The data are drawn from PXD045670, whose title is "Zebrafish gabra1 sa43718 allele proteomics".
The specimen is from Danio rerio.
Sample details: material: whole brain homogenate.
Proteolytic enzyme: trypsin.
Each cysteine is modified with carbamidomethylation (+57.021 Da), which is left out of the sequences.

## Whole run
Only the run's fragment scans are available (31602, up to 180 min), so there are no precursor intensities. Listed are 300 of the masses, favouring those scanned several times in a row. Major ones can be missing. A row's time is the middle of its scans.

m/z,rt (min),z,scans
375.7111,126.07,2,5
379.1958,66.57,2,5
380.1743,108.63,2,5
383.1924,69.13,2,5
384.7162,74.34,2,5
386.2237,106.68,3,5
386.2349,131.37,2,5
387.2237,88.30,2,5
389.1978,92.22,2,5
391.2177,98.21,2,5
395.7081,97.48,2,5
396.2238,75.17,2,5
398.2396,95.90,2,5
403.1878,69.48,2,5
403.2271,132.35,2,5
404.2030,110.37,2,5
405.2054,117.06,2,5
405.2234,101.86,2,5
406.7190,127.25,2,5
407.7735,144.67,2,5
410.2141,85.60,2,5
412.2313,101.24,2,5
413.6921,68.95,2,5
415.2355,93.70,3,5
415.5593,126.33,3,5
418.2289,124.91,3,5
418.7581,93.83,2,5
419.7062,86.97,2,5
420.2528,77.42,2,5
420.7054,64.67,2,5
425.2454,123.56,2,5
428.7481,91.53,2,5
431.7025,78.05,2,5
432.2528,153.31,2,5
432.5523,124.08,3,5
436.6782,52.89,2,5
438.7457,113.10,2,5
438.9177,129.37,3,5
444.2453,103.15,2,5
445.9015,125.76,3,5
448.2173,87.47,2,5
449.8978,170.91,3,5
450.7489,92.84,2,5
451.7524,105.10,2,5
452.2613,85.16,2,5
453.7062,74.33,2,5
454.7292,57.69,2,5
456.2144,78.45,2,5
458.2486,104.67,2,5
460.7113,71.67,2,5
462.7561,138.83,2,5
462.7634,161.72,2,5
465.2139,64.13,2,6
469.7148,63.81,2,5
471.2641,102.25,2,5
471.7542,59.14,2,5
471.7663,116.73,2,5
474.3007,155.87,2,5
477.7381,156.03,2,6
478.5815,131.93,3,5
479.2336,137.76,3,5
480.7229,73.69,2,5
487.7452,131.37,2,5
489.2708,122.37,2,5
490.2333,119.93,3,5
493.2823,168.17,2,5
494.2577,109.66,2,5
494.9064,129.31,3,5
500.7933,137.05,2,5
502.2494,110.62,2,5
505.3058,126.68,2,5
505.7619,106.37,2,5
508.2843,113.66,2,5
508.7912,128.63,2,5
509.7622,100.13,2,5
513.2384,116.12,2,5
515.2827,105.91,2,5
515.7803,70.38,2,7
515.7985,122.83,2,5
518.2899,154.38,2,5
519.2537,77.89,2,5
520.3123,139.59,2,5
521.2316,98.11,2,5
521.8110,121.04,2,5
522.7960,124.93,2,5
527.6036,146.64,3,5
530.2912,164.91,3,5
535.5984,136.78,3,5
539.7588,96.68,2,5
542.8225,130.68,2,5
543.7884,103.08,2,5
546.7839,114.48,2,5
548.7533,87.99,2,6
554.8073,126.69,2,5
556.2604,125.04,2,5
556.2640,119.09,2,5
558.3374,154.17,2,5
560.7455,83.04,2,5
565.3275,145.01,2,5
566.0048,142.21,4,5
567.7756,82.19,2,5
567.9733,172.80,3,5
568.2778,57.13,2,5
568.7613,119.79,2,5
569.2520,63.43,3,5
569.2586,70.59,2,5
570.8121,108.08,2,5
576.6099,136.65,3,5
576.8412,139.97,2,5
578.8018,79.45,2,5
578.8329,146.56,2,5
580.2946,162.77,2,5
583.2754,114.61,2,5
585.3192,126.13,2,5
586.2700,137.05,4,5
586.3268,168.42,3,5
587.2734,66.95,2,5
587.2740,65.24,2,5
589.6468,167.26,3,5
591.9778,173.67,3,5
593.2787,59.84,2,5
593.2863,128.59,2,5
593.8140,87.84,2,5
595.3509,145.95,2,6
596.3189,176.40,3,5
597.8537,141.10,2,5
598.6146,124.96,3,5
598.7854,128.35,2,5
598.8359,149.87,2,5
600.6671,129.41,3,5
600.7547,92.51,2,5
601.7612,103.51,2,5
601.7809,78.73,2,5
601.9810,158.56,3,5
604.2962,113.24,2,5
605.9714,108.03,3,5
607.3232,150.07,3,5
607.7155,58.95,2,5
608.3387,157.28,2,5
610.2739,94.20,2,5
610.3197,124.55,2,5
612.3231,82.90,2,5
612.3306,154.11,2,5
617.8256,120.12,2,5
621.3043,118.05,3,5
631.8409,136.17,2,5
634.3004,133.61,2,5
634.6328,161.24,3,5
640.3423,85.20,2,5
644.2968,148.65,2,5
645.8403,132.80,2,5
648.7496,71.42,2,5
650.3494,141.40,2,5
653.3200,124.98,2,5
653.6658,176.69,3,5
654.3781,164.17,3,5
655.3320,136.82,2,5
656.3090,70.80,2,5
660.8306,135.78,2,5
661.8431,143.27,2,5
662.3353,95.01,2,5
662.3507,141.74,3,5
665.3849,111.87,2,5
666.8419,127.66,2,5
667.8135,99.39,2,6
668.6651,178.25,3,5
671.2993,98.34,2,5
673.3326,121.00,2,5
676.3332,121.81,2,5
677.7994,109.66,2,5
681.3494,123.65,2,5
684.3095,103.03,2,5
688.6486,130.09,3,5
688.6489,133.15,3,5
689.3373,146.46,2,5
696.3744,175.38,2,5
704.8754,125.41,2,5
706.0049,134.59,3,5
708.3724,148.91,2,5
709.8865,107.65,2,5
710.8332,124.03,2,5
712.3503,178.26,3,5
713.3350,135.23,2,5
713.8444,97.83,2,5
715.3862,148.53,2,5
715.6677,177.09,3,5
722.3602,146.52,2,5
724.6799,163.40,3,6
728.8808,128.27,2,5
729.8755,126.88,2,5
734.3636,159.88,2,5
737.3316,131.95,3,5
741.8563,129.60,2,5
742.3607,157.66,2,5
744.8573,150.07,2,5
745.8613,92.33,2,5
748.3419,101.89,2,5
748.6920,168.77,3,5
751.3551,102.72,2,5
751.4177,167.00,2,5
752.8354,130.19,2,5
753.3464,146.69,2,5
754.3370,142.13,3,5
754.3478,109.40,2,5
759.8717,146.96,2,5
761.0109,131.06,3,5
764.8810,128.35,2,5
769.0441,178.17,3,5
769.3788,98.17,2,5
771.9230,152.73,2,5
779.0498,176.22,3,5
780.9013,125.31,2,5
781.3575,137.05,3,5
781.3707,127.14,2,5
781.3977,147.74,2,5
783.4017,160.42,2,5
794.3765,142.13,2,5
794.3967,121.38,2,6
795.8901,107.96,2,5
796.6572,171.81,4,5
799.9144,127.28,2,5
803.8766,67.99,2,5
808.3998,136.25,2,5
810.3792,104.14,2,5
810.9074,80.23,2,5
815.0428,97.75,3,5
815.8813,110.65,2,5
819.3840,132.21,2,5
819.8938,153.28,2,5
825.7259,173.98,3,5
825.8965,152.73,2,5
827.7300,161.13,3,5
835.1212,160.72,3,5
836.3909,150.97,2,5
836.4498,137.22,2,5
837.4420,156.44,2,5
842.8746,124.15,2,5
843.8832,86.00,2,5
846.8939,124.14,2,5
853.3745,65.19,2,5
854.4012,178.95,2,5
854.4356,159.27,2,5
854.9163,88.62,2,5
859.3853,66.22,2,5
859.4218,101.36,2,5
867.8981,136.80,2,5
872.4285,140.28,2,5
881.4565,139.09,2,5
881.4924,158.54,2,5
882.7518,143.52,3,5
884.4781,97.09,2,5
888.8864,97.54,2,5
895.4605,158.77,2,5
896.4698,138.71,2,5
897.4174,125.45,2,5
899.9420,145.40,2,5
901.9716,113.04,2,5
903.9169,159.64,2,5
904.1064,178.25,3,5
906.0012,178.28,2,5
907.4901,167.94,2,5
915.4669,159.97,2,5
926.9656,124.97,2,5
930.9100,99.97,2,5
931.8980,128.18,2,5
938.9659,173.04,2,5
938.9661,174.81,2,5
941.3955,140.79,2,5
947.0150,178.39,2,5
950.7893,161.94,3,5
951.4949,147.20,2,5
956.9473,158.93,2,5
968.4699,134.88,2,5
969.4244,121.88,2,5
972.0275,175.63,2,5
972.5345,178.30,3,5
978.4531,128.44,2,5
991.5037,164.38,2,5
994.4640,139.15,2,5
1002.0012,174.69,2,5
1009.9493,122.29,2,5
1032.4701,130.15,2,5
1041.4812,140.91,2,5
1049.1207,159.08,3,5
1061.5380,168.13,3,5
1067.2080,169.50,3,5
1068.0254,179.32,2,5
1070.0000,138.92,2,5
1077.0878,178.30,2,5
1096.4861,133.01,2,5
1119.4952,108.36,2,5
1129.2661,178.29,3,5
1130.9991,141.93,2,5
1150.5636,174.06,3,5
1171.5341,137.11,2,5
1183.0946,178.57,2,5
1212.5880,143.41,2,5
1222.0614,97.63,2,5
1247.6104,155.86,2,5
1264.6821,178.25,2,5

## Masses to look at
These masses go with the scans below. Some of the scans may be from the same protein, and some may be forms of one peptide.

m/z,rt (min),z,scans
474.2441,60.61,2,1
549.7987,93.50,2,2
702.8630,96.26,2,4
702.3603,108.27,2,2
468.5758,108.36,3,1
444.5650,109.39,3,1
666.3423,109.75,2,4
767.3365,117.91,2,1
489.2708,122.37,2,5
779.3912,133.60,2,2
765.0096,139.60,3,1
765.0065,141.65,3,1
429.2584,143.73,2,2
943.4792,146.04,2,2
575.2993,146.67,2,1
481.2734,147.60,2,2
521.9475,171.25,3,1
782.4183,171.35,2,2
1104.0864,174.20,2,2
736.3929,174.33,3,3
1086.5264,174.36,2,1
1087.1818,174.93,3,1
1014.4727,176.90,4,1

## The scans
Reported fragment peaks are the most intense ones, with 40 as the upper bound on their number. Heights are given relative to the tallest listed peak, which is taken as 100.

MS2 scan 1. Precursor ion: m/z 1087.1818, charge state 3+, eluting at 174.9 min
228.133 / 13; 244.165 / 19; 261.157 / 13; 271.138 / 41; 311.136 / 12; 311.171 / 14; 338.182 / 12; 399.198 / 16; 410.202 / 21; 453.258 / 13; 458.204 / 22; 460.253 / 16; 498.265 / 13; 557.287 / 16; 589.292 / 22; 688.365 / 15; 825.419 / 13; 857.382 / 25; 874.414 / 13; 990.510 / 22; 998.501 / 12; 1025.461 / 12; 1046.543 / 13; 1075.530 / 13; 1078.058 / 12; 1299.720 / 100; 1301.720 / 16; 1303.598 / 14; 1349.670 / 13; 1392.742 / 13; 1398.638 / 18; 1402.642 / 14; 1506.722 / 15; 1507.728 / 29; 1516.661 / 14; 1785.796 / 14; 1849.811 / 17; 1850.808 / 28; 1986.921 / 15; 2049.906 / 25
Putative peptide: AAQAGVGVGDWVVSIFDANAEEM[Oxidation]THVEAQNK
Estimated probability: 0.90
From: PDZ and LIM domain protein 7 isoform 2 (pdlim7, A0AB13ADB2)
Explained peaks: b3 at 271.138, y16 isotope at 1850.808, y18 at 2049.906, y5 at 589.292, internal VGDW at 458.204, y16 at 1849.811, y4 at 460.253, b5 at 399.198, y6 at 688.365, y23++ at 1303.598, y13 at 1516.661, y12 at 1402.642, y16-CH4SO at 1785.796, y2 at 261.157, y7 at 825.419, b6 at 498.265, internal AGV at 228.133, b15-H2O at 1392.742, internal THV at 338.182, y18++ at 1025.461

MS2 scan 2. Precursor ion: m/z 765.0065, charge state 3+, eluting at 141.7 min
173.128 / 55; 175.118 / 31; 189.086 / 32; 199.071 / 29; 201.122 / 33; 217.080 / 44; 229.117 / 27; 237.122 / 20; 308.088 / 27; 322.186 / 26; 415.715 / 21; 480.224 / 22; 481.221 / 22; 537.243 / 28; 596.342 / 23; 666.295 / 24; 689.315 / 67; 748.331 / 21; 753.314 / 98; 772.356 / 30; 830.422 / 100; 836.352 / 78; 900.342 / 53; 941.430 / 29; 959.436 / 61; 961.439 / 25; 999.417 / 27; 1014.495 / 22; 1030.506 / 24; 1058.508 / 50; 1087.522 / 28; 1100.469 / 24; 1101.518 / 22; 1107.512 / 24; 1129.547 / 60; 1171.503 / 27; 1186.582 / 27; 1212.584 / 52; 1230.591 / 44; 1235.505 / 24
Putative peptide: DTEEIRNTVATYM[Oxidation]SEM[Oxidation]QSR
Estimated probability: 0.99
From: Apolipoprotein Eb (apoeb, O42364)
Explained peaks: y6 at 753.314, y7-CH4SO at 836.352, y6-CH4SO at 689.315, b8 at 959.436, b10 at 1129.547, internal TV-CO at 173.128, y7 at 900.342, b11-H2O at 1212.584, b9 at 1058.508, b11 at 1230.591, b2 at 217.080, internal TV at 201.122, a2 at 189.086, y1 at 175.118, b2-H2O at 199.071, b8-H2O at 941.430, y4 at 537.243, y8-CH4SO at 999.417, y10-CH4SO at 1171.503, a9 at 1030.506, y5 at 666.295, y10 at 1235.505, y9-CH4SO at 1100.469, b8++ at 480.224

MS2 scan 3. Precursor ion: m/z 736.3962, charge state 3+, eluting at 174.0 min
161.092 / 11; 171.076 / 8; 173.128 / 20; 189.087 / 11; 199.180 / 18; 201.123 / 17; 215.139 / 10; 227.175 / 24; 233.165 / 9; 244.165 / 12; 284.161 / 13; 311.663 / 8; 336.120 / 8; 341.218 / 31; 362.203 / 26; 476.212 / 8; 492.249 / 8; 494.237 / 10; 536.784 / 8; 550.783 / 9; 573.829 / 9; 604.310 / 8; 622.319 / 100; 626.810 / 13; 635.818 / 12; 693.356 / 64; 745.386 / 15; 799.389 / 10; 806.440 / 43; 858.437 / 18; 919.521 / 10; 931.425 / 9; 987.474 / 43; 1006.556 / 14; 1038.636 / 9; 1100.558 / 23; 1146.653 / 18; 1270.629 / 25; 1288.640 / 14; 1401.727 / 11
Putative peptide: TSLEGRVDELTSLLAPYSQK
Estimated probability: 0.90
From: Apolipoprotein Eb (apoeb, O42364)
Explained peaks: y5 at 622.319, y6 at 693.356, y7 at 806.440, b9 at 987.474, y3 at 362.203, b12-H2O at 1270.629, internal LL at 227.175, b10 at 1100.558, internal SL-CO at 173.128, b8 at 858.437, internal LL-CO at 199.180, internal SL at 201.123, b12 at 1288.640, y9 at 1006.556, b3-H2O at 284.161, b12-H2O++ at 635.818, a2 at 161.092, b13 at 1401.727, b2 at 189.087, y8 at 919.521, internal LT at 215.139, b9++ at 494.237, b10++ at 550.783, y5++ at 311.663, b2-H2O at 171.076, internal PYSQ at 476.212, y5-H2O at 604.310

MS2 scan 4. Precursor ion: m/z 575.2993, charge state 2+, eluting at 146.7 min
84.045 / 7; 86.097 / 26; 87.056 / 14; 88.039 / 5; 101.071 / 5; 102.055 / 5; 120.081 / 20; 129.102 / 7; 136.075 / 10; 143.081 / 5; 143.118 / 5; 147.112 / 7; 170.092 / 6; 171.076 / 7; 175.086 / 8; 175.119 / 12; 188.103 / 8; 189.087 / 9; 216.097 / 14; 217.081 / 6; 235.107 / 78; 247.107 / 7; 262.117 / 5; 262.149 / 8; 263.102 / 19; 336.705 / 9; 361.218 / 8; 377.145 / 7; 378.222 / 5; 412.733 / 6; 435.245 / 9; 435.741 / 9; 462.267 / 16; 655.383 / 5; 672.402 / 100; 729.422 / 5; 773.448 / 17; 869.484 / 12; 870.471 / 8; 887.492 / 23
Putative peptide: DFNTPLTVSR
Estimated probability: 0.99
From: PDZ and LIM domain protein 7 isoform 2 (pdlim7, A0AB13ADB2)
Explained peaks: y6 at 672.402, a2 at 235.107, L/I immonium at 86.097, y8 at 887.492, F immonium at 120.081, b2 at 263.102, y7 at 773.448, y4 at 462.267, N immonium at 87.056, internal NT at 216.097, y1 at 175.119, y8-H2O at 869.484, y8-NH3++ at 435.741, y8-H2O++ at 435.245, y6++ at 336.705, y8-NH3 at 870.471, y3 at 361.218, y2 at 262.149, internal NT-CO at 188.103, b3 at 377.145, y7-H2O++ at 378.222, internal FN at 262.117, a1 at 88.039

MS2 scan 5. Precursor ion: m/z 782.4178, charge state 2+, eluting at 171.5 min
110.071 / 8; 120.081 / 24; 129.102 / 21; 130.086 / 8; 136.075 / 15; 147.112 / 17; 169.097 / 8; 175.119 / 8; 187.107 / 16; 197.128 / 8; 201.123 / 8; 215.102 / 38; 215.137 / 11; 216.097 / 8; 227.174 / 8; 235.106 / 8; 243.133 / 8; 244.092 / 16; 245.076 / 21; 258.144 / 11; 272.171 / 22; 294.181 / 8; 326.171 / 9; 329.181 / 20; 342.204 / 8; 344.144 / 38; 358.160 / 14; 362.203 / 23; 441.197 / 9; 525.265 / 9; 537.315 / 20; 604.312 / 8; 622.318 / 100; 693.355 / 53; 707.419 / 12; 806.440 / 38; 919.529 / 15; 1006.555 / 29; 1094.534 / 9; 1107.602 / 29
Compared with scan 3, this peptide measures about 643.35 Da lighter. Shared peaks include that scan's y3, y5, y6, y7, y8 and y9.
Putative peptide: VDELTSLLAPYSQK
Estimated probability: 0.99
From: Apolipoprotein Eb (apoeb, O42364)
Explained peaks: y5 at 622.318, y6 at 693.355, y7 at 806.440, b3 at 344.144, b2 at 215.102, y9 at 1006.555, y10 at 1107.602, y3 at 362.203, internal DE at 245.076, y1-H2O at 129.102, y1 at 147.112, a2 at 187.107, Y immonium at 136.075, y8 at 919.529, internal DEL at 358.160, internal LT at 215.137, y2-NH3 at 258.144, y4 at 525.265, y1-NH3 at 130.086, internal LT-H2O at 197.128, internal SL at 201.123, internal SQ at 216.097, internal LL at 227.174, internal AP at 169.097, y5-H2O at 604.312, internal EL at 243.133

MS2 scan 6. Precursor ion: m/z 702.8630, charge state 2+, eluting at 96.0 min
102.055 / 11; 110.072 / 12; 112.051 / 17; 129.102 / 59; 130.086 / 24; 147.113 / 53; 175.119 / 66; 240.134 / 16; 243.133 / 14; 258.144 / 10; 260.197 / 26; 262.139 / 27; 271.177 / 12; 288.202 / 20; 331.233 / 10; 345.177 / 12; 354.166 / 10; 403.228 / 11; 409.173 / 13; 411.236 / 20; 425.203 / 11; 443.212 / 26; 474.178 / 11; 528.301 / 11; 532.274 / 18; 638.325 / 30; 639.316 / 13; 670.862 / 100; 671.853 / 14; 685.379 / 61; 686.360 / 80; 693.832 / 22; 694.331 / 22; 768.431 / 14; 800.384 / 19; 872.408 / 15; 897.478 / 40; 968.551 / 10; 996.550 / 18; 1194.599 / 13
Putative peptide: IREQLQEVM[Oxidation]DK
Estimated probability: 0.98
From: Apolipoprotein Eb (apoeb, O42364)
Explained peaks: parent-CH4SO++ at 670.862, y1-H2O at 129.102, y1 at 147.113, b7 at 897.478, y2 at 262.139, y1-NH3 at 130.086, b8 at 996.550, b6 at 768.431, y3 at 409.173, y3-CH4SO at 345.177, E immonium at 102.055, a8 at 968.551

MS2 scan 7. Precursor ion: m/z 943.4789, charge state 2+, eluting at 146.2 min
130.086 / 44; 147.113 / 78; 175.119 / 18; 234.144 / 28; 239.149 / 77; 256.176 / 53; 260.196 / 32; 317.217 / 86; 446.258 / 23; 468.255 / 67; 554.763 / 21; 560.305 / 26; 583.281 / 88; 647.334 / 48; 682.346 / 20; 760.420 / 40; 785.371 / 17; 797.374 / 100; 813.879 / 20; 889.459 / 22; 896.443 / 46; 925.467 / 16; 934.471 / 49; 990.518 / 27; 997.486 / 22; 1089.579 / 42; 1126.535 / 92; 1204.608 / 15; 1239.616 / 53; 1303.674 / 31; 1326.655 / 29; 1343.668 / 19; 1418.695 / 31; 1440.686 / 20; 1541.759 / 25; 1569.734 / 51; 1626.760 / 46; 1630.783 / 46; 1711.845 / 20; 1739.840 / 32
Putative peptide: VRPDDVDVTELSNEGLK
Estimated probability: 0.99
From: Thymopoietin a (tmpoa, Q5RGX4)
Explained peaks: b7 at 797.374, b10 at 1126.535, b5 at 583.281, y3 at 317.217, y1 at 147.113, b2-NH3 at 239.149, b4 at 468.255, b11 at 1239.616, b2 at 256.176, b14 at 1569.734, parent-H2O++ at 934.471, y6 at 647.334, y15 at 1630.783, b15 at 1626.760, b8 at 896.443, y1-NH3 at 130.086, y10 at 1089.579, y7 at 760.420, b16 at 1739.840, y2 at 260.196, y12 at 1303.674, y13 at 1418.695, b12 at 1326.655, y9 at 990.518, y5 at 560.305, y4 at 446.258, y8 at 889.459, b9 at 997.486, b10-H2O++ at 554.763, b6 at 682.346, a16 at 1711.845, b15++ at 813.879, b13 at 1440.686, b14++ at 785.371, y11 at 1204.608

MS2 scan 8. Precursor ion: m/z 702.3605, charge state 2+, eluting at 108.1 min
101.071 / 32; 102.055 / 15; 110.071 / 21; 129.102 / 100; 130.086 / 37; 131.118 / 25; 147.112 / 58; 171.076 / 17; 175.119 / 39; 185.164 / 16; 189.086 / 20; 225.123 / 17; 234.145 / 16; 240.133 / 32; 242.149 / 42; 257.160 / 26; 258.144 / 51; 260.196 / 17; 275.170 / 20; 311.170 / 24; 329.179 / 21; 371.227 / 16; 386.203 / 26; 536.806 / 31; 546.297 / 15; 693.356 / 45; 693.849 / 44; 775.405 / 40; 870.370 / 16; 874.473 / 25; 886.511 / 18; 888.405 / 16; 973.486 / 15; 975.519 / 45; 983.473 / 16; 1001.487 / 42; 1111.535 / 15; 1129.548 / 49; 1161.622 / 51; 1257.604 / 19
Putative peptide: ESDSVDRVLQQK
Estimated probability: 0.99
From: Heterogeneous nuclear ribonucleoprotein A/B (hnrnpabb, Q6NYA1)
Explained peaks: y1-H2O at 129.102, y1 at 147.112, y2-NH3 at 258.144, b10 at 1129.548, parent-H2O++ at 693.356, parent-NH3++ at 693.849, internal LQ at 242.149, b9 at 1001.487, y1-NH3 at 130.086, Q immonium at 101.071, y9++ at 536.806, y2-H2O at 257.160, y3-NH3 at 386.203, y2 at 275.170, a2 at 189.086, b11 at 1257.604, y7 at 886.511, b9-H2O at 983.473, b8 at 888.405, a9 at 973.486, b10-H2O at 1111.535, a1 at 102.055

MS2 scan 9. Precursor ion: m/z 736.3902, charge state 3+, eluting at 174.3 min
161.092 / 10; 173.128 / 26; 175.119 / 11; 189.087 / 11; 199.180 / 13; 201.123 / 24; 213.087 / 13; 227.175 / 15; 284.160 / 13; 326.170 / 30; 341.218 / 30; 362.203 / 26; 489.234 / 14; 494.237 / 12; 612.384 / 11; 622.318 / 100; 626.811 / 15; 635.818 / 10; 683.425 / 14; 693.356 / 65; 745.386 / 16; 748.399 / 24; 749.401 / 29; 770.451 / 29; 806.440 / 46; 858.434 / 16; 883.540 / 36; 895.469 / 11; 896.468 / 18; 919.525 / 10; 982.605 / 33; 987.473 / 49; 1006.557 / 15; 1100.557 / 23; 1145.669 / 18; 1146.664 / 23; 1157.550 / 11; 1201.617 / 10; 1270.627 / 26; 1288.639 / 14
Same precursor as scan 3 and at about the same time. Recurring here: that scan's b10, b12, y3, y5, y6, y7, y8 and y9.
Putative peptide: TSLEGRVDELTSLLAPYSQK
Estimated probability: 0.99
From: Apolipoprotein Eb (apoeb, O42364)
Explained peaks: y5 at 622.318, y6 at 693.356, b9 at 987.473, y7 at 806.440, b12-H2O at 1270.627, y3 at 362.203, internal SL-CO at 173.128, internal SL at 201.123, b10 at 1100.557, b8 at 858.434, internal LL at 227.175, y9 at 1006.557, b12 at 1288.639, b3-H2O at 284.160, internal LL-CO at 199.180, b9++ at 494.237, b2 at 189.087, a2 at 161.092, y8 at 919.525, b12-H2O++ at 635.818

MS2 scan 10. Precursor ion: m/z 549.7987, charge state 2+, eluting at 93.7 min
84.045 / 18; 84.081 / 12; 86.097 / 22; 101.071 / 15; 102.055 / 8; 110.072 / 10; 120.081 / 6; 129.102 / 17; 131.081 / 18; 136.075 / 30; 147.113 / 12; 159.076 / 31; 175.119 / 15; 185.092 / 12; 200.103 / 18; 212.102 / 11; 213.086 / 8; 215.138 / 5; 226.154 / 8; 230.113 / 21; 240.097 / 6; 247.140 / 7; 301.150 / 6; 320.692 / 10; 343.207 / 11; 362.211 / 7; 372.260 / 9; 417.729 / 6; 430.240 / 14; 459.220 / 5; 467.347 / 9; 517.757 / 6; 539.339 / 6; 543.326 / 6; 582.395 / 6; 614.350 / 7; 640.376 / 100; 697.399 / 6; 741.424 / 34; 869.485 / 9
Putative peptide: ASASAAPATPVR
Estimated probability: 0.90
From: Si:ch211-76l23.4 (si:ch211-76l23.4, I3IT78)
Explained peaks: y6 at 640.376, b2 at 159.076, b3 at 230.113, a2 at 131.081, y1 at 175.119, b3-H2O at 212.102, y6++ at 320.692, y9 at 869.485, internal ASAA at 301.150, y5 at 543.326, b6 at 459.220

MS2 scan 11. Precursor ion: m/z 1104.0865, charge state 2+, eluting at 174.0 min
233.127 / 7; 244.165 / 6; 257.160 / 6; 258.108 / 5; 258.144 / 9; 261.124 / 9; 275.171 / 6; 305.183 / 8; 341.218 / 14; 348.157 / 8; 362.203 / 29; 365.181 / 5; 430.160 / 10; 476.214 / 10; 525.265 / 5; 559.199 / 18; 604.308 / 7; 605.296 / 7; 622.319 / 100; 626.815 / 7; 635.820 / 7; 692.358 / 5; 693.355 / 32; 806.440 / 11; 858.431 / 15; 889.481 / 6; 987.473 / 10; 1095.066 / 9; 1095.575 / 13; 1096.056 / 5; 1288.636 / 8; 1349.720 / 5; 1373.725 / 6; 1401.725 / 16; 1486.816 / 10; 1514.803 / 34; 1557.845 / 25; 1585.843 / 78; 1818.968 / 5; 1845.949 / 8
The same neutral mass as scan 3, at another charge and at about the same time. Shared peaks include that scan's b8, b9, b12, b13, y3, y5, y6 and y7.
Putative peptide: TSLEGRVDELTSLLAPYSQK
Estimated probability: 0.90
From: Apolipoprotein Eb (apoeb, O42364)
Explained peaks: y5 at 622.319, b15 at 1585.843, b14 at 1514.803, y6 at 693.355, y3 at 362.203, a15 at 1557.845, b13 at 1401.725, b8 at 858.431, parent-NH3++ at 1095.575, y7 at 806.440, internal PYSQ at 476.214, a14 at 1486.816, b9 at 987.473, internal PY at 261.124, y2-NH3 at 258.144, parent-H2O++ at 1095.066, b17 at 1845.949, internal PYS at 348.157, b12 at 1288.636, b12-H2O++ at 635.820, y5-H2O at 604.308, internal PY-CO at 233.127, y5-NH3 at 605.296, a13 at 1373.725, y2 at 275.171, y2-H2O at 257.160, y4 at 525.265, y12 at 1349.720, b13-H2O++ at 692.358

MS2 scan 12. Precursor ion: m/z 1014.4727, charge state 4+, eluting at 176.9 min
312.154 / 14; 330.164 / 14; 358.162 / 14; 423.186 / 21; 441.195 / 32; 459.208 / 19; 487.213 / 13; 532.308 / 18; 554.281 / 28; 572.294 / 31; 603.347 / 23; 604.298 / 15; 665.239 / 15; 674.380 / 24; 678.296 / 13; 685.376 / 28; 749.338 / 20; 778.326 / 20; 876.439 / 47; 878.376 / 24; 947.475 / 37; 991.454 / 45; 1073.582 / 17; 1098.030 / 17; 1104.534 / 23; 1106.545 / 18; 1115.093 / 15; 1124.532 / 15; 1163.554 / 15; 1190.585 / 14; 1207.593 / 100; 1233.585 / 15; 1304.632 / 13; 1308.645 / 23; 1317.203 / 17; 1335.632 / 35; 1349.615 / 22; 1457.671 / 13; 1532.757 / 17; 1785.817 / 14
Putative peptide: ELDTLITDTM[Oxidation]AELSSYSENLQTQM[Oxidation]TPYASDAAGQLSK
Estimated probability: 0.90
From: Apolipoprotein Eb (apoeb, O42364)
Explained peaks: y12 at 1207.593, y9 at 876.439, y10 at 947.475, b4-H2O at 441.195, b5 at 572.294, b5-H2O at 554.281, b6 at 685.376, y7 at 674.380, y13 at 1308.645, y6 at 603.347, b12 at 1349.615, b4 at 459.208, y5 at 532.308, y12++ at 604.298, y12-NH3 at 1190.585, b3 at 358.162, a3 at 330.164

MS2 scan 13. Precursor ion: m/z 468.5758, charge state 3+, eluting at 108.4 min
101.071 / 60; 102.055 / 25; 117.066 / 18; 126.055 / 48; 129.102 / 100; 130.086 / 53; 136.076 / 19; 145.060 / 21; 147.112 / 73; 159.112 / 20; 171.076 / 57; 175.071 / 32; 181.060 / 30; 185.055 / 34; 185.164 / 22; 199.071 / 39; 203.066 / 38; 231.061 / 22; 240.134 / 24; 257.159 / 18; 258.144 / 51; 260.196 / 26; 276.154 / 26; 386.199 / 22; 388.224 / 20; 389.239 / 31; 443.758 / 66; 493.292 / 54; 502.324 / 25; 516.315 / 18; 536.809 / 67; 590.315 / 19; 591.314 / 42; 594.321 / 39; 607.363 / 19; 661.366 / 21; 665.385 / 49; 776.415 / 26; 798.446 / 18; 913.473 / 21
Putative peptide: ESDSVDRVLQQK
Estimated probability: 0.99
From: Heterogeneous nuclear ribonucleoprotein A/B (hnrnpabb, Q6NYA1)
Explained peaks: y1-H2O at 129.102, y1 at 147.112, y9++ at 536.809, y7++ at 443.758, Q immonium at 101.071, y8++ at 493.292, y1-NH3 at 130.086, y2-NH3 at 258.144, b2-H2O at 199.071, y10++ at 594.321, a1 at 102.055, y3-NH3 at 386.199, y2-H2O at 257.159, y4 at 516.315

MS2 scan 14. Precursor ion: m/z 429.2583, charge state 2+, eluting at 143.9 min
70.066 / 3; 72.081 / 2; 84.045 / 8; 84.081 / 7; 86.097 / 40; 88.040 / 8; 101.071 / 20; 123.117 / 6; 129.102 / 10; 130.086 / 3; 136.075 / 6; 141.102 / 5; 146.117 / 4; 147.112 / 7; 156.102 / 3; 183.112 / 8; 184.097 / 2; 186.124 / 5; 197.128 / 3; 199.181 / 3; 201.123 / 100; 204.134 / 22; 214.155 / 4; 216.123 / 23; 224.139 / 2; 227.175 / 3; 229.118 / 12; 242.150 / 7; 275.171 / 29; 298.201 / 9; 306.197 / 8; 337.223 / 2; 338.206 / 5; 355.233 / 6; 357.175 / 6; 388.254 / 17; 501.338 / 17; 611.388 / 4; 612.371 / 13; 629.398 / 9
Putative peptide: DLQLLAGK
Estimated probability: 0.99
From: Apolipoprotein Eb (apoeb, O42364)
Explained peaks: a2 at 201.123, L/I immonium at 86.097, y3 at 275.171, y2 at 204.134, Q immonium at 101.071, y4 at 388.254, y5 at 501.338, y6-NH3 at 612.371, b2 at 229.118, y1-H2O at 129.102, y6 at 629.398, a1 at 88.040, Q-NH3 immonium at 84.045, K-NH3 immonium at 84.081, y1 at 147.112, internal LQ at 242.150, b3 at 357.175, internal LQL at 355.233, y2-H2O at 186.124, internal LQ-CO at 214.155, internal LL at 227.175, y1-NH3 at 130.086, internal LL-CO at 199.181

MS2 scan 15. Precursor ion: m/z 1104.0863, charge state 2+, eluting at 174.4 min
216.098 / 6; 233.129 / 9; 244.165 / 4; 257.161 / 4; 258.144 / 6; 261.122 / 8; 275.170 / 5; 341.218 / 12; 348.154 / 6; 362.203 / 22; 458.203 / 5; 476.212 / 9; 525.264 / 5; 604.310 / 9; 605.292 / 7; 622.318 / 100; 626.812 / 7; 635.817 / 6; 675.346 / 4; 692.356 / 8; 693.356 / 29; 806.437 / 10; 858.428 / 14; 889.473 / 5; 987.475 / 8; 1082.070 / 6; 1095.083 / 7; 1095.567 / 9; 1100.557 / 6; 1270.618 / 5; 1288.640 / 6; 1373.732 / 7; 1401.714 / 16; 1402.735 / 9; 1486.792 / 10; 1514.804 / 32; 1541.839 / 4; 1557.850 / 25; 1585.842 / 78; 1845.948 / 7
The same precursor as scan 11 and at about the same time. Recurring here: that scan's b15, b17, y2, y3, y4, y5, y6 and y7.
Putative peptide: TSLEGRVDELTSLLAPYSQK
Estimated probability: 0.99
From: Apolipoprotein Eb (apoeb, O42364)
Explained peaks: y5 at 622.318, b15 at 1585.842, b14 at 1514.804, y6 at 693.356, a15 at 1557.850, y3 at 362.203, b13 at 1401.714, b8 at 858.428, y7 at 806.437, internal PYSQ at 476.212, internal PY-CO at 233.129, parent-NH3++ at 1095.567, y5-H2O at 604.310, internal PY at 261.122, b9 at 987.475, b13-H2O++ at 692.356, parent-H2O++ at 1095.083, y5-NH3 at 605.292, a13 at 1373.732, b17 at 1845.948, b10 at 1100.557, b12 at 1288.640, internal PYS at 348.154, internal SQ at 216.098, y2-NH3 at 258.144, b12-H2O++ at 635.817, y2 at 275.170, y4 at 525.264, b12-H2O at 1270.618, y2-H2O at 257.161, y6-H2O at 675.346

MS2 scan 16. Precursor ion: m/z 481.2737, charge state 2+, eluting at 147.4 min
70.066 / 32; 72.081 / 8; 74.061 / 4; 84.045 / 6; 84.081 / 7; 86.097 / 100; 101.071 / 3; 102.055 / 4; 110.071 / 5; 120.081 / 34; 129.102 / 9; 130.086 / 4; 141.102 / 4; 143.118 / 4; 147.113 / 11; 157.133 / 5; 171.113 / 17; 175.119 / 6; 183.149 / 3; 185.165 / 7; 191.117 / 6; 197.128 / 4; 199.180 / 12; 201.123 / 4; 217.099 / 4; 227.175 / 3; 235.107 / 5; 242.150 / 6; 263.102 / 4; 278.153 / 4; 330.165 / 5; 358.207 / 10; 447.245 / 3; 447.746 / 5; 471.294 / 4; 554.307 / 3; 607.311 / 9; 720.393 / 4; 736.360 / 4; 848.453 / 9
Putative peptide: LGAISELMK
Estimated probability: 0.99
From: Apolipoprotein Eb (apoeb, O42364)
Explained peaks: L/I immonium at 86.097, b2 at 171.113, y1 at 147.113, y1-H2O at 129.102, y8 at 848.453, y5 at 607.311, K-NH3 immonium at 84.081, E-H2O immonium at 84.045, b3 at 242.150, internal ISE at 330.165, a2 at 143.118, y1-NH3 at 130.086, E immonium at 102.055, internal IS at 201.123, y2 at 278.153, y6 at 720.393

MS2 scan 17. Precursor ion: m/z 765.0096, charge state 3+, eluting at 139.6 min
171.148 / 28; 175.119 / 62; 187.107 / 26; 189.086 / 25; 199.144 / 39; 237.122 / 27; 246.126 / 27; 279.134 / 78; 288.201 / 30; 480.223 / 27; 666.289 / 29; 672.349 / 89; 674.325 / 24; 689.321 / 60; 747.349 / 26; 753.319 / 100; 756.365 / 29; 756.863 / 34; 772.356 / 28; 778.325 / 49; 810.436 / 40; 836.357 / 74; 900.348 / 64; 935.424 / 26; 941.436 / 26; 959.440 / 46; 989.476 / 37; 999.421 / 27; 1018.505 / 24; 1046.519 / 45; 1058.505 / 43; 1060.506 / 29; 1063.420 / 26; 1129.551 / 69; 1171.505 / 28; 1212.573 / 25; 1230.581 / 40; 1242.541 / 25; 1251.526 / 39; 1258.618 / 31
Same precursor as scan 2, but 2 min earlier. Shared peaks include scan 2's b8++, b9, b10, b11, y1, y5, y6 and y7.
Putative peptide: DTEEIRNTVATYM[Oxidation]SEM[Oxidation]QSR
Estimated probability: 0.90
From: Apolipoprotein Eb (apoeb, O42364)
Explained peaks: y6 at 753.319, y7-CH4SO at 836.357, b10 at 1129.551, y7 at 900.348, y1 at 175.119, y6-CH4SO at 689.321, b8 at 959.440, b9 at 1058.505, b11 at 1230.581, y5 at 666.289, y10-CH4SO at 1171.505, y8-CH4SO at 999.421, b8++ at 480.223, y8 at 1063.420, b8-H2O at 941.436, a2 at 189.086, b11-H2O at 1212.573

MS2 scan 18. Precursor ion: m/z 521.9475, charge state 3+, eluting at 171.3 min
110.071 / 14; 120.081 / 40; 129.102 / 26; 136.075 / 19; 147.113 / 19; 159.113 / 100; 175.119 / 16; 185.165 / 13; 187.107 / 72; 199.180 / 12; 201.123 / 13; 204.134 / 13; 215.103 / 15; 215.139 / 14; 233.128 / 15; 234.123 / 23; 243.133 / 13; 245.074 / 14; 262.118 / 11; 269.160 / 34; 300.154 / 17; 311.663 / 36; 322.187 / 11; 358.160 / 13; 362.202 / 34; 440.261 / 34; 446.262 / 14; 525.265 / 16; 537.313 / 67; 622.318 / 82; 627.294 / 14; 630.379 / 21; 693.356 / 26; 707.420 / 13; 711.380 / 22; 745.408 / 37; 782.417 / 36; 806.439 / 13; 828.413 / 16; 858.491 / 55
The same neutral mass as scan 5, at another charge and at about the same time. Shared peaks include scan 5's b2, y1, y3, y4, y5, y6 and y7.
Putative peptide: VDELTSLLAPYSQK
Estimated probability: 0.99
From: Apolipoprotein Eb (apoeb, O42364)
Explained peaks: y5 at 622.318, a2 at 187.107, y5++ at 311.663, parent++ at 782.417, y3 at 362.202, y1-H2O at 129.102, y6 at 693.356, Y immonium at 136.075, y1 at 147.113, y4 at 525.265, b2 at 215.103, b6-H2O at 627.294, y7 at 806.439, internal DEL at 358.160
Probable co-eluting peptide: SVLDALLEGK, charge 2, m/z 522.80; its peaks: y2 at 204.134, y4 at 446.262, y6 at 630.379, y7 at 745.408, y8 at 858.491

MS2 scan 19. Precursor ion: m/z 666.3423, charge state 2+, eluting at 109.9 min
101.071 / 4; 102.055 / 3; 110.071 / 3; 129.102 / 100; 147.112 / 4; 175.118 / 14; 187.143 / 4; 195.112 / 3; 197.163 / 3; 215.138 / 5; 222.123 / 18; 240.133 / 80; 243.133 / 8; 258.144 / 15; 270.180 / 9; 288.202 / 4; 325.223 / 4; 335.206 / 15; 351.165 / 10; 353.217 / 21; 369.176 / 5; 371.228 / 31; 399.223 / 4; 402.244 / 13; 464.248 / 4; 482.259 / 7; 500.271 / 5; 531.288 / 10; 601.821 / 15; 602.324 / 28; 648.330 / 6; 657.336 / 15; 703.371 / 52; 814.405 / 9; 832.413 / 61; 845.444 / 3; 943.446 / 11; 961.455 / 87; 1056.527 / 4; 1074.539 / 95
Putative peptide: EKLEETAENLR
Estimated probability: 0.99
From: Apolipoprotein Eb (apoeb, O42364)
Explained peaks: y9 at 1074.539, y8 at 961.455, b2-H2O at 240.133, y7 at 832.413, y6 at 703.371, b3 at 371.228, y5 at 602.324, b3-H2O at 353.217, parent-H2O++ at 657.336, y10++ at 601.821, b2 at 258.144, y1 at 175.118, y3 at 402.244, y8-H2O at 943.446, y4 at 531.288, y7-H2O at 814.405, internal LE at 243.133, b4-H2O at 482.259, b4 at 500.271, internal LE-CO at 215.138, y2 at 288.202, y9-H2O at 1056.527, a1 at 102.055

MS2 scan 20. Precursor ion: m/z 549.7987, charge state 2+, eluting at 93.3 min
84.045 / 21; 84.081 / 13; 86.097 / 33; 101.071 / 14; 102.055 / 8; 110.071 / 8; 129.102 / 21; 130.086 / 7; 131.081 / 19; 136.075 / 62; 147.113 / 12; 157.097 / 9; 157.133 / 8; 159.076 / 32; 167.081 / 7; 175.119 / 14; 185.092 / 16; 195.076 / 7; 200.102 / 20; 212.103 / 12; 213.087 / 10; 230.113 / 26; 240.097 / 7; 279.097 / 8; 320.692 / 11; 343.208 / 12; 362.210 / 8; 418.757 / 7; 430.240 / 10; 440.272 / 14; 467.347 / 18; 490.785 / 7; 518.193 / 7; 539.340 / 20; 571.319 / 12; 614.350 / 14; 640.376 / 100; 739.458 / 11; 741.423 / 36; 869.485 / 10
Same precursor as scan 10 and at about the same time. Shared peaks include scan 10's b2, b3, y1, y6, y6++ and y9.
Putative peptide: ASASAAPATPVR
Estimated probability: 0.90
From: Si:ch211-76l23.4 (si:ch211-76l23.4, I3IT78)
Explained peaks: y6 at 640.376, b2 at 159.076, b3 at 230.113, a2 at 131.081, y1 at 175.119, b3-H2O at 212.103, y6++ at 320.692, y9 at 869.485

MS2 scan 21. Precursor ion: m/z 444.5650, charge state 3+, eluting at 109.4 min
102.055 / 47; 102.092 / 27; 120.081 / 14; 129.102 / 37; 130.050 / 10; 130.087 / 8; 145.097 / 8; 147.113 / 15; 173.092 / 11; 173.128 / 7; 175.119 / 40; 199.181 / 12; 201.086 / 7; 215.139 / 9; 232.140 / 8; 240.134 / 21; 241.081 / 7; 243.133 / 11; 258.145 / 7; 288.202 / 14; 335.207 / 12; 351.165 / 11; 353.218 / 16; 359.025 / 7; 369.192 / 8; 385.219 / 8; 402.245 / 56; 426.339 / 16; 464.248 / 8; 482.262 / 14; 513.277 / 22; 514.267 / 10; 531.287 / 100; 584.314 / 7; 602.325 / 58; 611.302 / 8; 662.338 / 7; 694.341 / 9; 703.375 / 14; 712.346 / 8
The same neutral mass as scan 19, in a different charge state. Recurring here: that scan's b2, y1, y2, y3, y4, y5 and y6.
Putative peptide: EKLEETAENLR
Estimated probability: 0.99
From: Apolipoprotein Eb (apoeb, O42364)
Explained peaks: y4 at 531.287, y5 at 602.325, y3 at 402.245, a1 at 102.055, y1 at 175.119, y4-H2O at 513.277, b2-H2O at 240.134, b3-H2O at 353.218, y2 at 288.202, y6 at 703.375, b4-H2O at 482.262, internal TA at 173.092, internal LE at 243.133, y4-NH3 at 514.267, internal LE-CO at 215.139, b5-H2O at 611.302, y3-NH3 at 385.219, internal TA-CO at 145.097, b6-H2O at 712.346, y5-H2O at 584.314, internal AE at 201.086, b2 at 258.145

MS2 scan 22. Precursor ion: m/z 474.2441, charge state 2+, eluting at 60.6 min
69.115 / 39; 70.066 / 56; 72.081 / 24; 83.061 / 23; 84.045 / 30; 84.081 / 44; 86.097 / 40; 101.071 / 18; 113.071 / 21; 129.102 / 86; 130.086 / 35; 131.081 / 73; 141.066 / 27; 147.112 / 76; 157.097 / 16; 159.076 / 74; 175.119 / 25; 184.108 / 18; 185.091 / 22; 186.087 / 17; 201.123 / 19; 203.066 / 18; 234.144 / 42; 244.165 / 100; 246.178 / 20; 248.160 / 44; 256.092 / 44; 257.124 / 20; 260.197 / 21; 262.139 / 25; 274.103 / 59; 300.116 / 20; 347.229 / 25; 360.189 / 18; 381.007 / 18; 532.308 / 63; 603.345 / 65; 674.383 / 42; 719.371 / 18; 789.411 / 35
Against scan 12, the neutral mass is about 3107.39 Da lighter. Shared peaks include scan 12's y5, y6 and y7.
Putative peptide: ASDAAGQLSK
Estimated probability: 0.99
From: Apolipoprotein Eb (apoeb, O42364)
Explained peaks: y1-H2O at 129.102, y1 at 147.112, b2 at 159.076, a2 at 131.081, y6 at 603.345, y5 at 532.308, b3 at 274.103, b3-H2O at 256.092, K-NH3 immonium at 84.081, y2 at 234.144, y7 at 674.383, L/I immonium at 86.097, y8 at 789.411, y1-NH3 at 130.086, Q-NH3 immonium at 84.045, b2-H2O at 141.066, y3 at 347.229, internal AGQ at 257.124, internal LS at 201.123, internal SD at 203.066, Q immonium at 101.071, internal GQ at 186.087

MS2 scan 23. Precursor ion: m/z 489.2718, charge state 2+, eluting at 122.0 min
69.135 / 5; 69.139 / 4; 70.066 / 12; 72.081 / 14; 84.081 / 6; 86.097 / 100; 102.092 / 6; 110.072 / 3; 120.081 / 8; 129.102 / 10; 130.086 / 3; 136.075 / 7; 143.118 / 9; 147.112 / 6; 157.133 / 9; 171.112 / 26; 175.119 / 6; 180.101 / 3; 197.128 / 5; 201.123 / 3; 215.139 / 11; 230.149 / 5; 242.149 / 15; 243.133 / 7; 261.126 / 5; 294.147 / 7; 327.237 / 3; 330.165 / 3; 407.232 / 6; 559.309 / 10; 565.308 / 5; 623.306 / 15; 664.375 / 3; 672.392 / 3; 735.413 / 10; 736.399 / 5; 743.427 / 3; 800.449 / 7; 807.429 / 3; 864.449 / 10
Relative to scan 16, this peptide measures about 16.00 Da heavier. The peaks in common include scan 16's b2, b3 and y1. Moved by the same mass: scan 16's y2 to 294.147, y5 to 623.306, y8 to 864.449.
Putative peptide: LGAISELM[Oxidation]K
Estimated probability: 0.99
From: Apolipoprotein Eb (apoeb, O42364)
Explained peaks: L/I immonium at 86.097, b2 at 171.112, y5 at 623.306, b3 at 242.149, internal EL-CO at 215.139, y8 at 864.449, y1-H2O at 129.102, y5-CH4SO at 559.309, a2 at 143.118, internal EL at 243.133, y2 at 294.147, y8-CH4SO at 800.449, y1 at 147.112, y3 at 407.232, K-NH3 immonium at 84.081, internal LM[Oxidation] at 261.126, y2-CH4SO at 230.149, y6-CH4SO at 672.392, y1-NH3 at 130.086, internal IS at 201.123, y7 at 807.429, y7-CH4SO at 743.427, internal ISE at 330.165

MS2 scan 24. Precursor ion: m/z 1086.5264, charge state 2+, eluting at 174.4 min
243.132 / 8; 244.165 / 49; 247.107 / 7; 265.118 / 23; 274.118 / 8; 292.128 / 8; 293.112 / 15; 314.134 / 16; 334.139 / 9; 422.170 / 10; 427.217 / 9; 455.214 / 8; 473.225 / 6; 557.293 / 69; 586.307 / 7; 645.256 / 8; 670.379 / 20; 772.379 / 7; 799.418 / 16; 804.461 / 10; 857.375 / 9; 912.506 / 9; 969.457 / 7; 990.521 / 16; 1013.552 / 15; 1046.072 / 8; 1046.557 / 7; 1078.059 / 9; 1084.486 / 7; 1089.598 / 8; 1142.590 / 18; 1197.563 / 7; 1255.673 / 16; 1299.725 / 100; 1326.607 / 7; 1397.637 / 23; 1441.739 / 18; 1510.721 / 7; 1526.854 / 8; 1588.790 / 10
Putative peptide: EYFGSFGEIETIELPTDPK
Estimated probability: 0.99
From: Heterogeneous nuclear ribonucleoprotein A/B (hnrnpabb, Q6NYA1)
Explained peaks: y5 at 557.293, y2 at 244.165, a2 at 265.118, y6 at 670.379, y13 at 1441.739, y10 at 1142.590, y7 at 799.418, internal PTD at 314.134, y11 at 1255.673, b2 at 293.112, y9 at 1013.552, b3-H2O at 422.170, y14 at 1588.790, y8 at 912.506, internal LPTD at 427.217, internal FGE at 334.139, internal EI at 243.132, internal FGS-H2O at 274.118, internal FGS at 292.128, internal EIET at 473.225
Probable co-eluting peptide: QAFDEAIAELDTLNEDSYK, charge 2, m/z 1086.50; its peaks: y8 at 969.457, y10 at 1197.563, y11 at 1326.607, y12 at 1397.637, y13 at 1510.721

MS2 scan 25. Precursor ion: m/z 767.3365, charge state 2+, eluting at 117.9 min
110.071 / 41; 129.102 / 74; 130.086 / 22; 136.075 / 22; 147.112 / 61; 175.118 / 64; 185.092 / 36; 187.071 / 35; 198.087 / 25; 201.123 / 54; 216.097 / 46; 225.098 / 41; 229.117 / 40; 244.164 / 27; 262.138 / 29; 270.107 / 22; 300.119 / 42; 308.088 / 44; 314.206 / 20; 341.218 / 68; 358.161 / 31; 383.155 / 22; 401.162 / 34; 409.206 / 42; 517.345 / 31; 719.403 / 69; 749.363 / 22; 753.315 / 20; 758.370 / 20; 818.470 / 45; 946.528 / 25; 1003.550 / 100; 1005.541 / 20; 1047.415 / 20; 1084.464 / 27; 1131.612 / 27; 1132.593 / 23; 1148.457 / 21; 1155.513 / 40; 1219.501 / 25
Putative peptide: NTVATYMSEM[Oxidation]QSR
Estimated probability: 0.95
From: Apolipoprotein Eb (apoeb, O42364)
Explained peaks: y1 at 175.118, b2 at 216.097, y9-CH4SO at 1084.464, y10 at 1219.501, b2-H2O at 198.087, Y immonium at 136.075, y9 at 1148.457, y6 at 753.315, y8 at 1047.415

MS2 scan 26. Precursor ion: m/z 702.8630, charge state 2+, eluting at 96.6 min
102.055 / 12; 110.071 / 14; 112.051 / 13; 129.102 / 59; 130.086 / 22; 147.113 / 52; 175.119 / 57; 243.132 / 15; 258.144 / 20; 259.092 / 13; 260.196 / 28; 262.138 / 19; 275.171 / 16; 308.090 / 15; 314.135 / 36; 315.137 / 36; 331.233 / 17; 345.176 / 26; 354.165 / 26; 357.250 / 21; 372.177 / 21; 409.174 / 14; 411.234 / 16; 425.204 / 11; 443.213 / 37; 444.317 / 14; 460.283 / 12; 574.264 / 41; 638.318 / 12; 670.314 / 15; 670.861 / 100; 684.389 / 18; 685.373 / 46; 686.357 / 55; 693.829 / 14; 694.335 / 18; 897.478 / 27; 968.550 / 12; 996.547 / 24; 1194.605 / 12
Same precursor as scan 6. The peaks in common include that scan's b7, b8, y1, y2 and y3.
Putative peptide: IREQLQEVM[Oxidation]DK
Estimated probability: 0.90
From: Apolipoprotein Eb (apoeb, O42364)
Explained peaks: parent-CH4SO++ at 670.861, y1-H2O at 129.102, y1 at 147.113, b7 at 897.478, y3-CH4SO at 345.176, b8 at 996.547, y1-NH3 at 130.086, y2 at 262.138, y3 at 409.174, E immonium at 102.055, b10-CH4SO at 1194.605, a8 at 968.550

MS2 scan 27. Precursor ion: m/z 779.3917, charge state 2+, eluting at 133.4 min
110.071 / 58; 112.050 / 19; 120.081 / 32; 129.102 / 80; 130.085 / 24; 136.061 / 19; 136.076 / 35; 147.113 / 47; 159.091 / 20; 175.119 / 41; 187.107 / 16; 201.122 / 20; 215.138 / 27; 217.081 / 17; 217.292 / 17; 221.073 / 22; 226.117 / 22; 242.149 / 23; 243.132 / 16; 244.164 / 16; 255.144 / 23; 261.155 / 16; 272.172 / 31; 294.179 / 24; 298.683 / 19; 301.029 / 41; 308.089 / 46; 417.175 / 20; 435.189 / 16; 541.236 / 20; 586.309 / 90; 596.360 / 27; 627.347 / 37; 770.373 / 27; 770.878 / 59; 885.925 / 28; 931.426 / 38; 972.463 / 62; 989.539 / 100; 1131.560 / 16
Putative peptide: RLIEDTEDWQPR
Estimated probability: 0.90
From: PDZ and LIM domain protein 7 isoform 2 (pdlim7, A0AB13ADB2)
Explained peaks: y4 at 586.309, b8 at 972.463, parent-NH3++ at 770.878, y1 at 175.119, y7 at 931.426, b5 at 627.347, y2 at 272.172, y2-NH3 at 255.144, W immonium at 159.091

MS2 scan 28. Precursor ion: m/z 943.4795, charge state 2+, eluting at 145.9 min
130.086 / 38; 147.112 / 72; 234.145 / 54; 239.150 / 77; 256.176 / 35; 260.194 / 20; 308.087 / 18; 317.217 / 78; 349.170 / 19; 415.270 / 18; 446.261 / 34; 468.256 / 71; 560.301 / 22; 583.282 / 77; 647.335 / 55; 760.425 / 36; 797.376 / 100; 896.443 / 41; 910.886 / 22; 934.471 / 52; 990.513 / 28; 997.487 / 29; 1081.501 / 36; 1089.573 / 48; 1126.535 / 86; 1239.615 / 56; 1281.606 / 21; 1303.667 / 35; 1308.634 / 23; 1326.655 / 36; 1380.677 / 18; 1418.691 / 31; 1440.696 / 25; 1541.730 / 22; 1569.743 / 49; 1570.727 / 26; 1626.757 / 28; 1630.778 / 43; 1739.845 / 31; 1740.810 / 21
Same precursor as scan 7 and at about the same time. Shared peaks include that scan's y5, y6, y7, y9, y10, y12, y13 and y15.
Putative peptide: VRPDDVDVTELSNEGLK
Estimated probability: 0.99
From: Thymopoietin a (tmpoa, Q5RGX4)
Explained peaks: b7 at 797.376, b10 at 1126.535, y3 at 317.217, b2-NH3 at 239.150, b5 at 583.282, y1 at 147.112, b4 at 468.256, b11 at 1239.615, y6 at 647.335, parent-H2O++ at 934.471, b14 at 1569.743, y10 at 1089.573, y15 at 1630.778, b8 at 896.443, y1-NH3 at 130.086, y7 at 760.425, b12 at 1326.655, b2 at 256.176, y12 at 1303.667, y4 at 446.261, y13 at 1418.691, b16 at 1739.845, b9 at 997.487, y9 at 990.513, b15 at 1626.757, b13 at 1440.696, b12-H2O at 1308.634, a14 at 1541.730, y5 at 560.301, y2 at 260.194

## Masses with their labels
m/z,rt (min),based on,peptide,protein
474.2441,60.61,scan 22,ASDAAGQLSK,apoeb
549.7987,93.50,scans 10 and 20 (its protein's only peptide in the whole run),ASASAAPATPVR,si:ch211-76l23.4 (rests on one peptide)
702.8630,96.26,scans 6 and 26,IREQLQEVM[Oxidation]DK,apoeb
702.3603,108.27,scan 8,ESDSVDRVLQQK,hnrnpabb
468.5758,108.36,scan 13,ESDSVDRVLQQK,hnrnpabb
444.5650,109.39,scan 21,EKLEETAENLR,apoeb
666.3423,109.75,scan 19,EKLEETAENLR,apoeb
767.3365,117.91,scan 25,NTVATYMSEM[Oxidation]QSR,apoeb
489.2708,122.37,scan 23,LGAISELM[Oxidation]K,apoeb
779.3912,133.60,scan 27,RLIEDTEDWQPR,pdlim7
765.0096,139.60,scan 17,DTEEIRNTVATYM[Oxidation]SEM[Oxidation]QSR,apoeb
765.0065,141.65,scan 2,DTEEIRNTVATYM[Oxidation]SEM[Oxidation]QSR,apoeb
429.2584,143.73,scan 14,DLQLLAGK,apoeb
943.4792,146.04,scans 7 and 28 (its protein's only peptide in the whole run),VRPDDVDVTELSNEGLK,tmpoa (rests on one peptide)
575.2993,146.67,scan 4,DFNTPLTVSR,pdlim7
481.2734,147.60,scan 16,LGAISELMK,apoeb
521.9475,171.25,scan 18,VDELTSLLAPYSQK,apoeb
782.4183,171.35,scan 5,VDELTSLLAPYSQK,apoeb
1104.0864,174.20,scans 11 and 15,TSLEGRVDELTSLLAPYSQK,apoeb
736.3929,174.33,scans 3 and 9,TSLEGRVDELTSLLAPYSQK,apoeb
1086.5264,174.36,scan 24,EYFGSFGEIETIELPTDPK,hnrnpabb
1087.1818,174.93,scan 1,AAQAGVGVGDWVVSIFDANAEEM[Oxidation]THVEAQNK,pdlim7
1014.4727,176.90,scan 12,ELDTLITDTM[Oxidation]AELSSYSENLQTQM[Oxidation]TPYASDAAGQLSK,apoeb

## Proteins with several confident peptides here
- Scans 1, 4 and 27: 3 peptides of PDZ and LIM domain protein 7 isoform 2 (pdlim7, A0AB13ADB2). These scans cover residues 31-40, 47-77 and 140-151 of its 215 residues.
- Scans 2, 3, 5, 6, 9, 11, 12, 14, 15, 16, 17, 18, 19, 21, 22, 23, 25 and 26: 10 peptides of Apolipoprotein Eb (apoeb, O42364). These scans cover residues 64-108, 156-174, 201-209 and 228-269 of its 281 residues.
- Scans 8, 13 and 24: 2 peptides of Heterogeneous nuclear ribonucleoprotein A/B (hnrnpabb, Q6NYA1). These scans cover residues 95-106 and 147-165 of its 309 residues.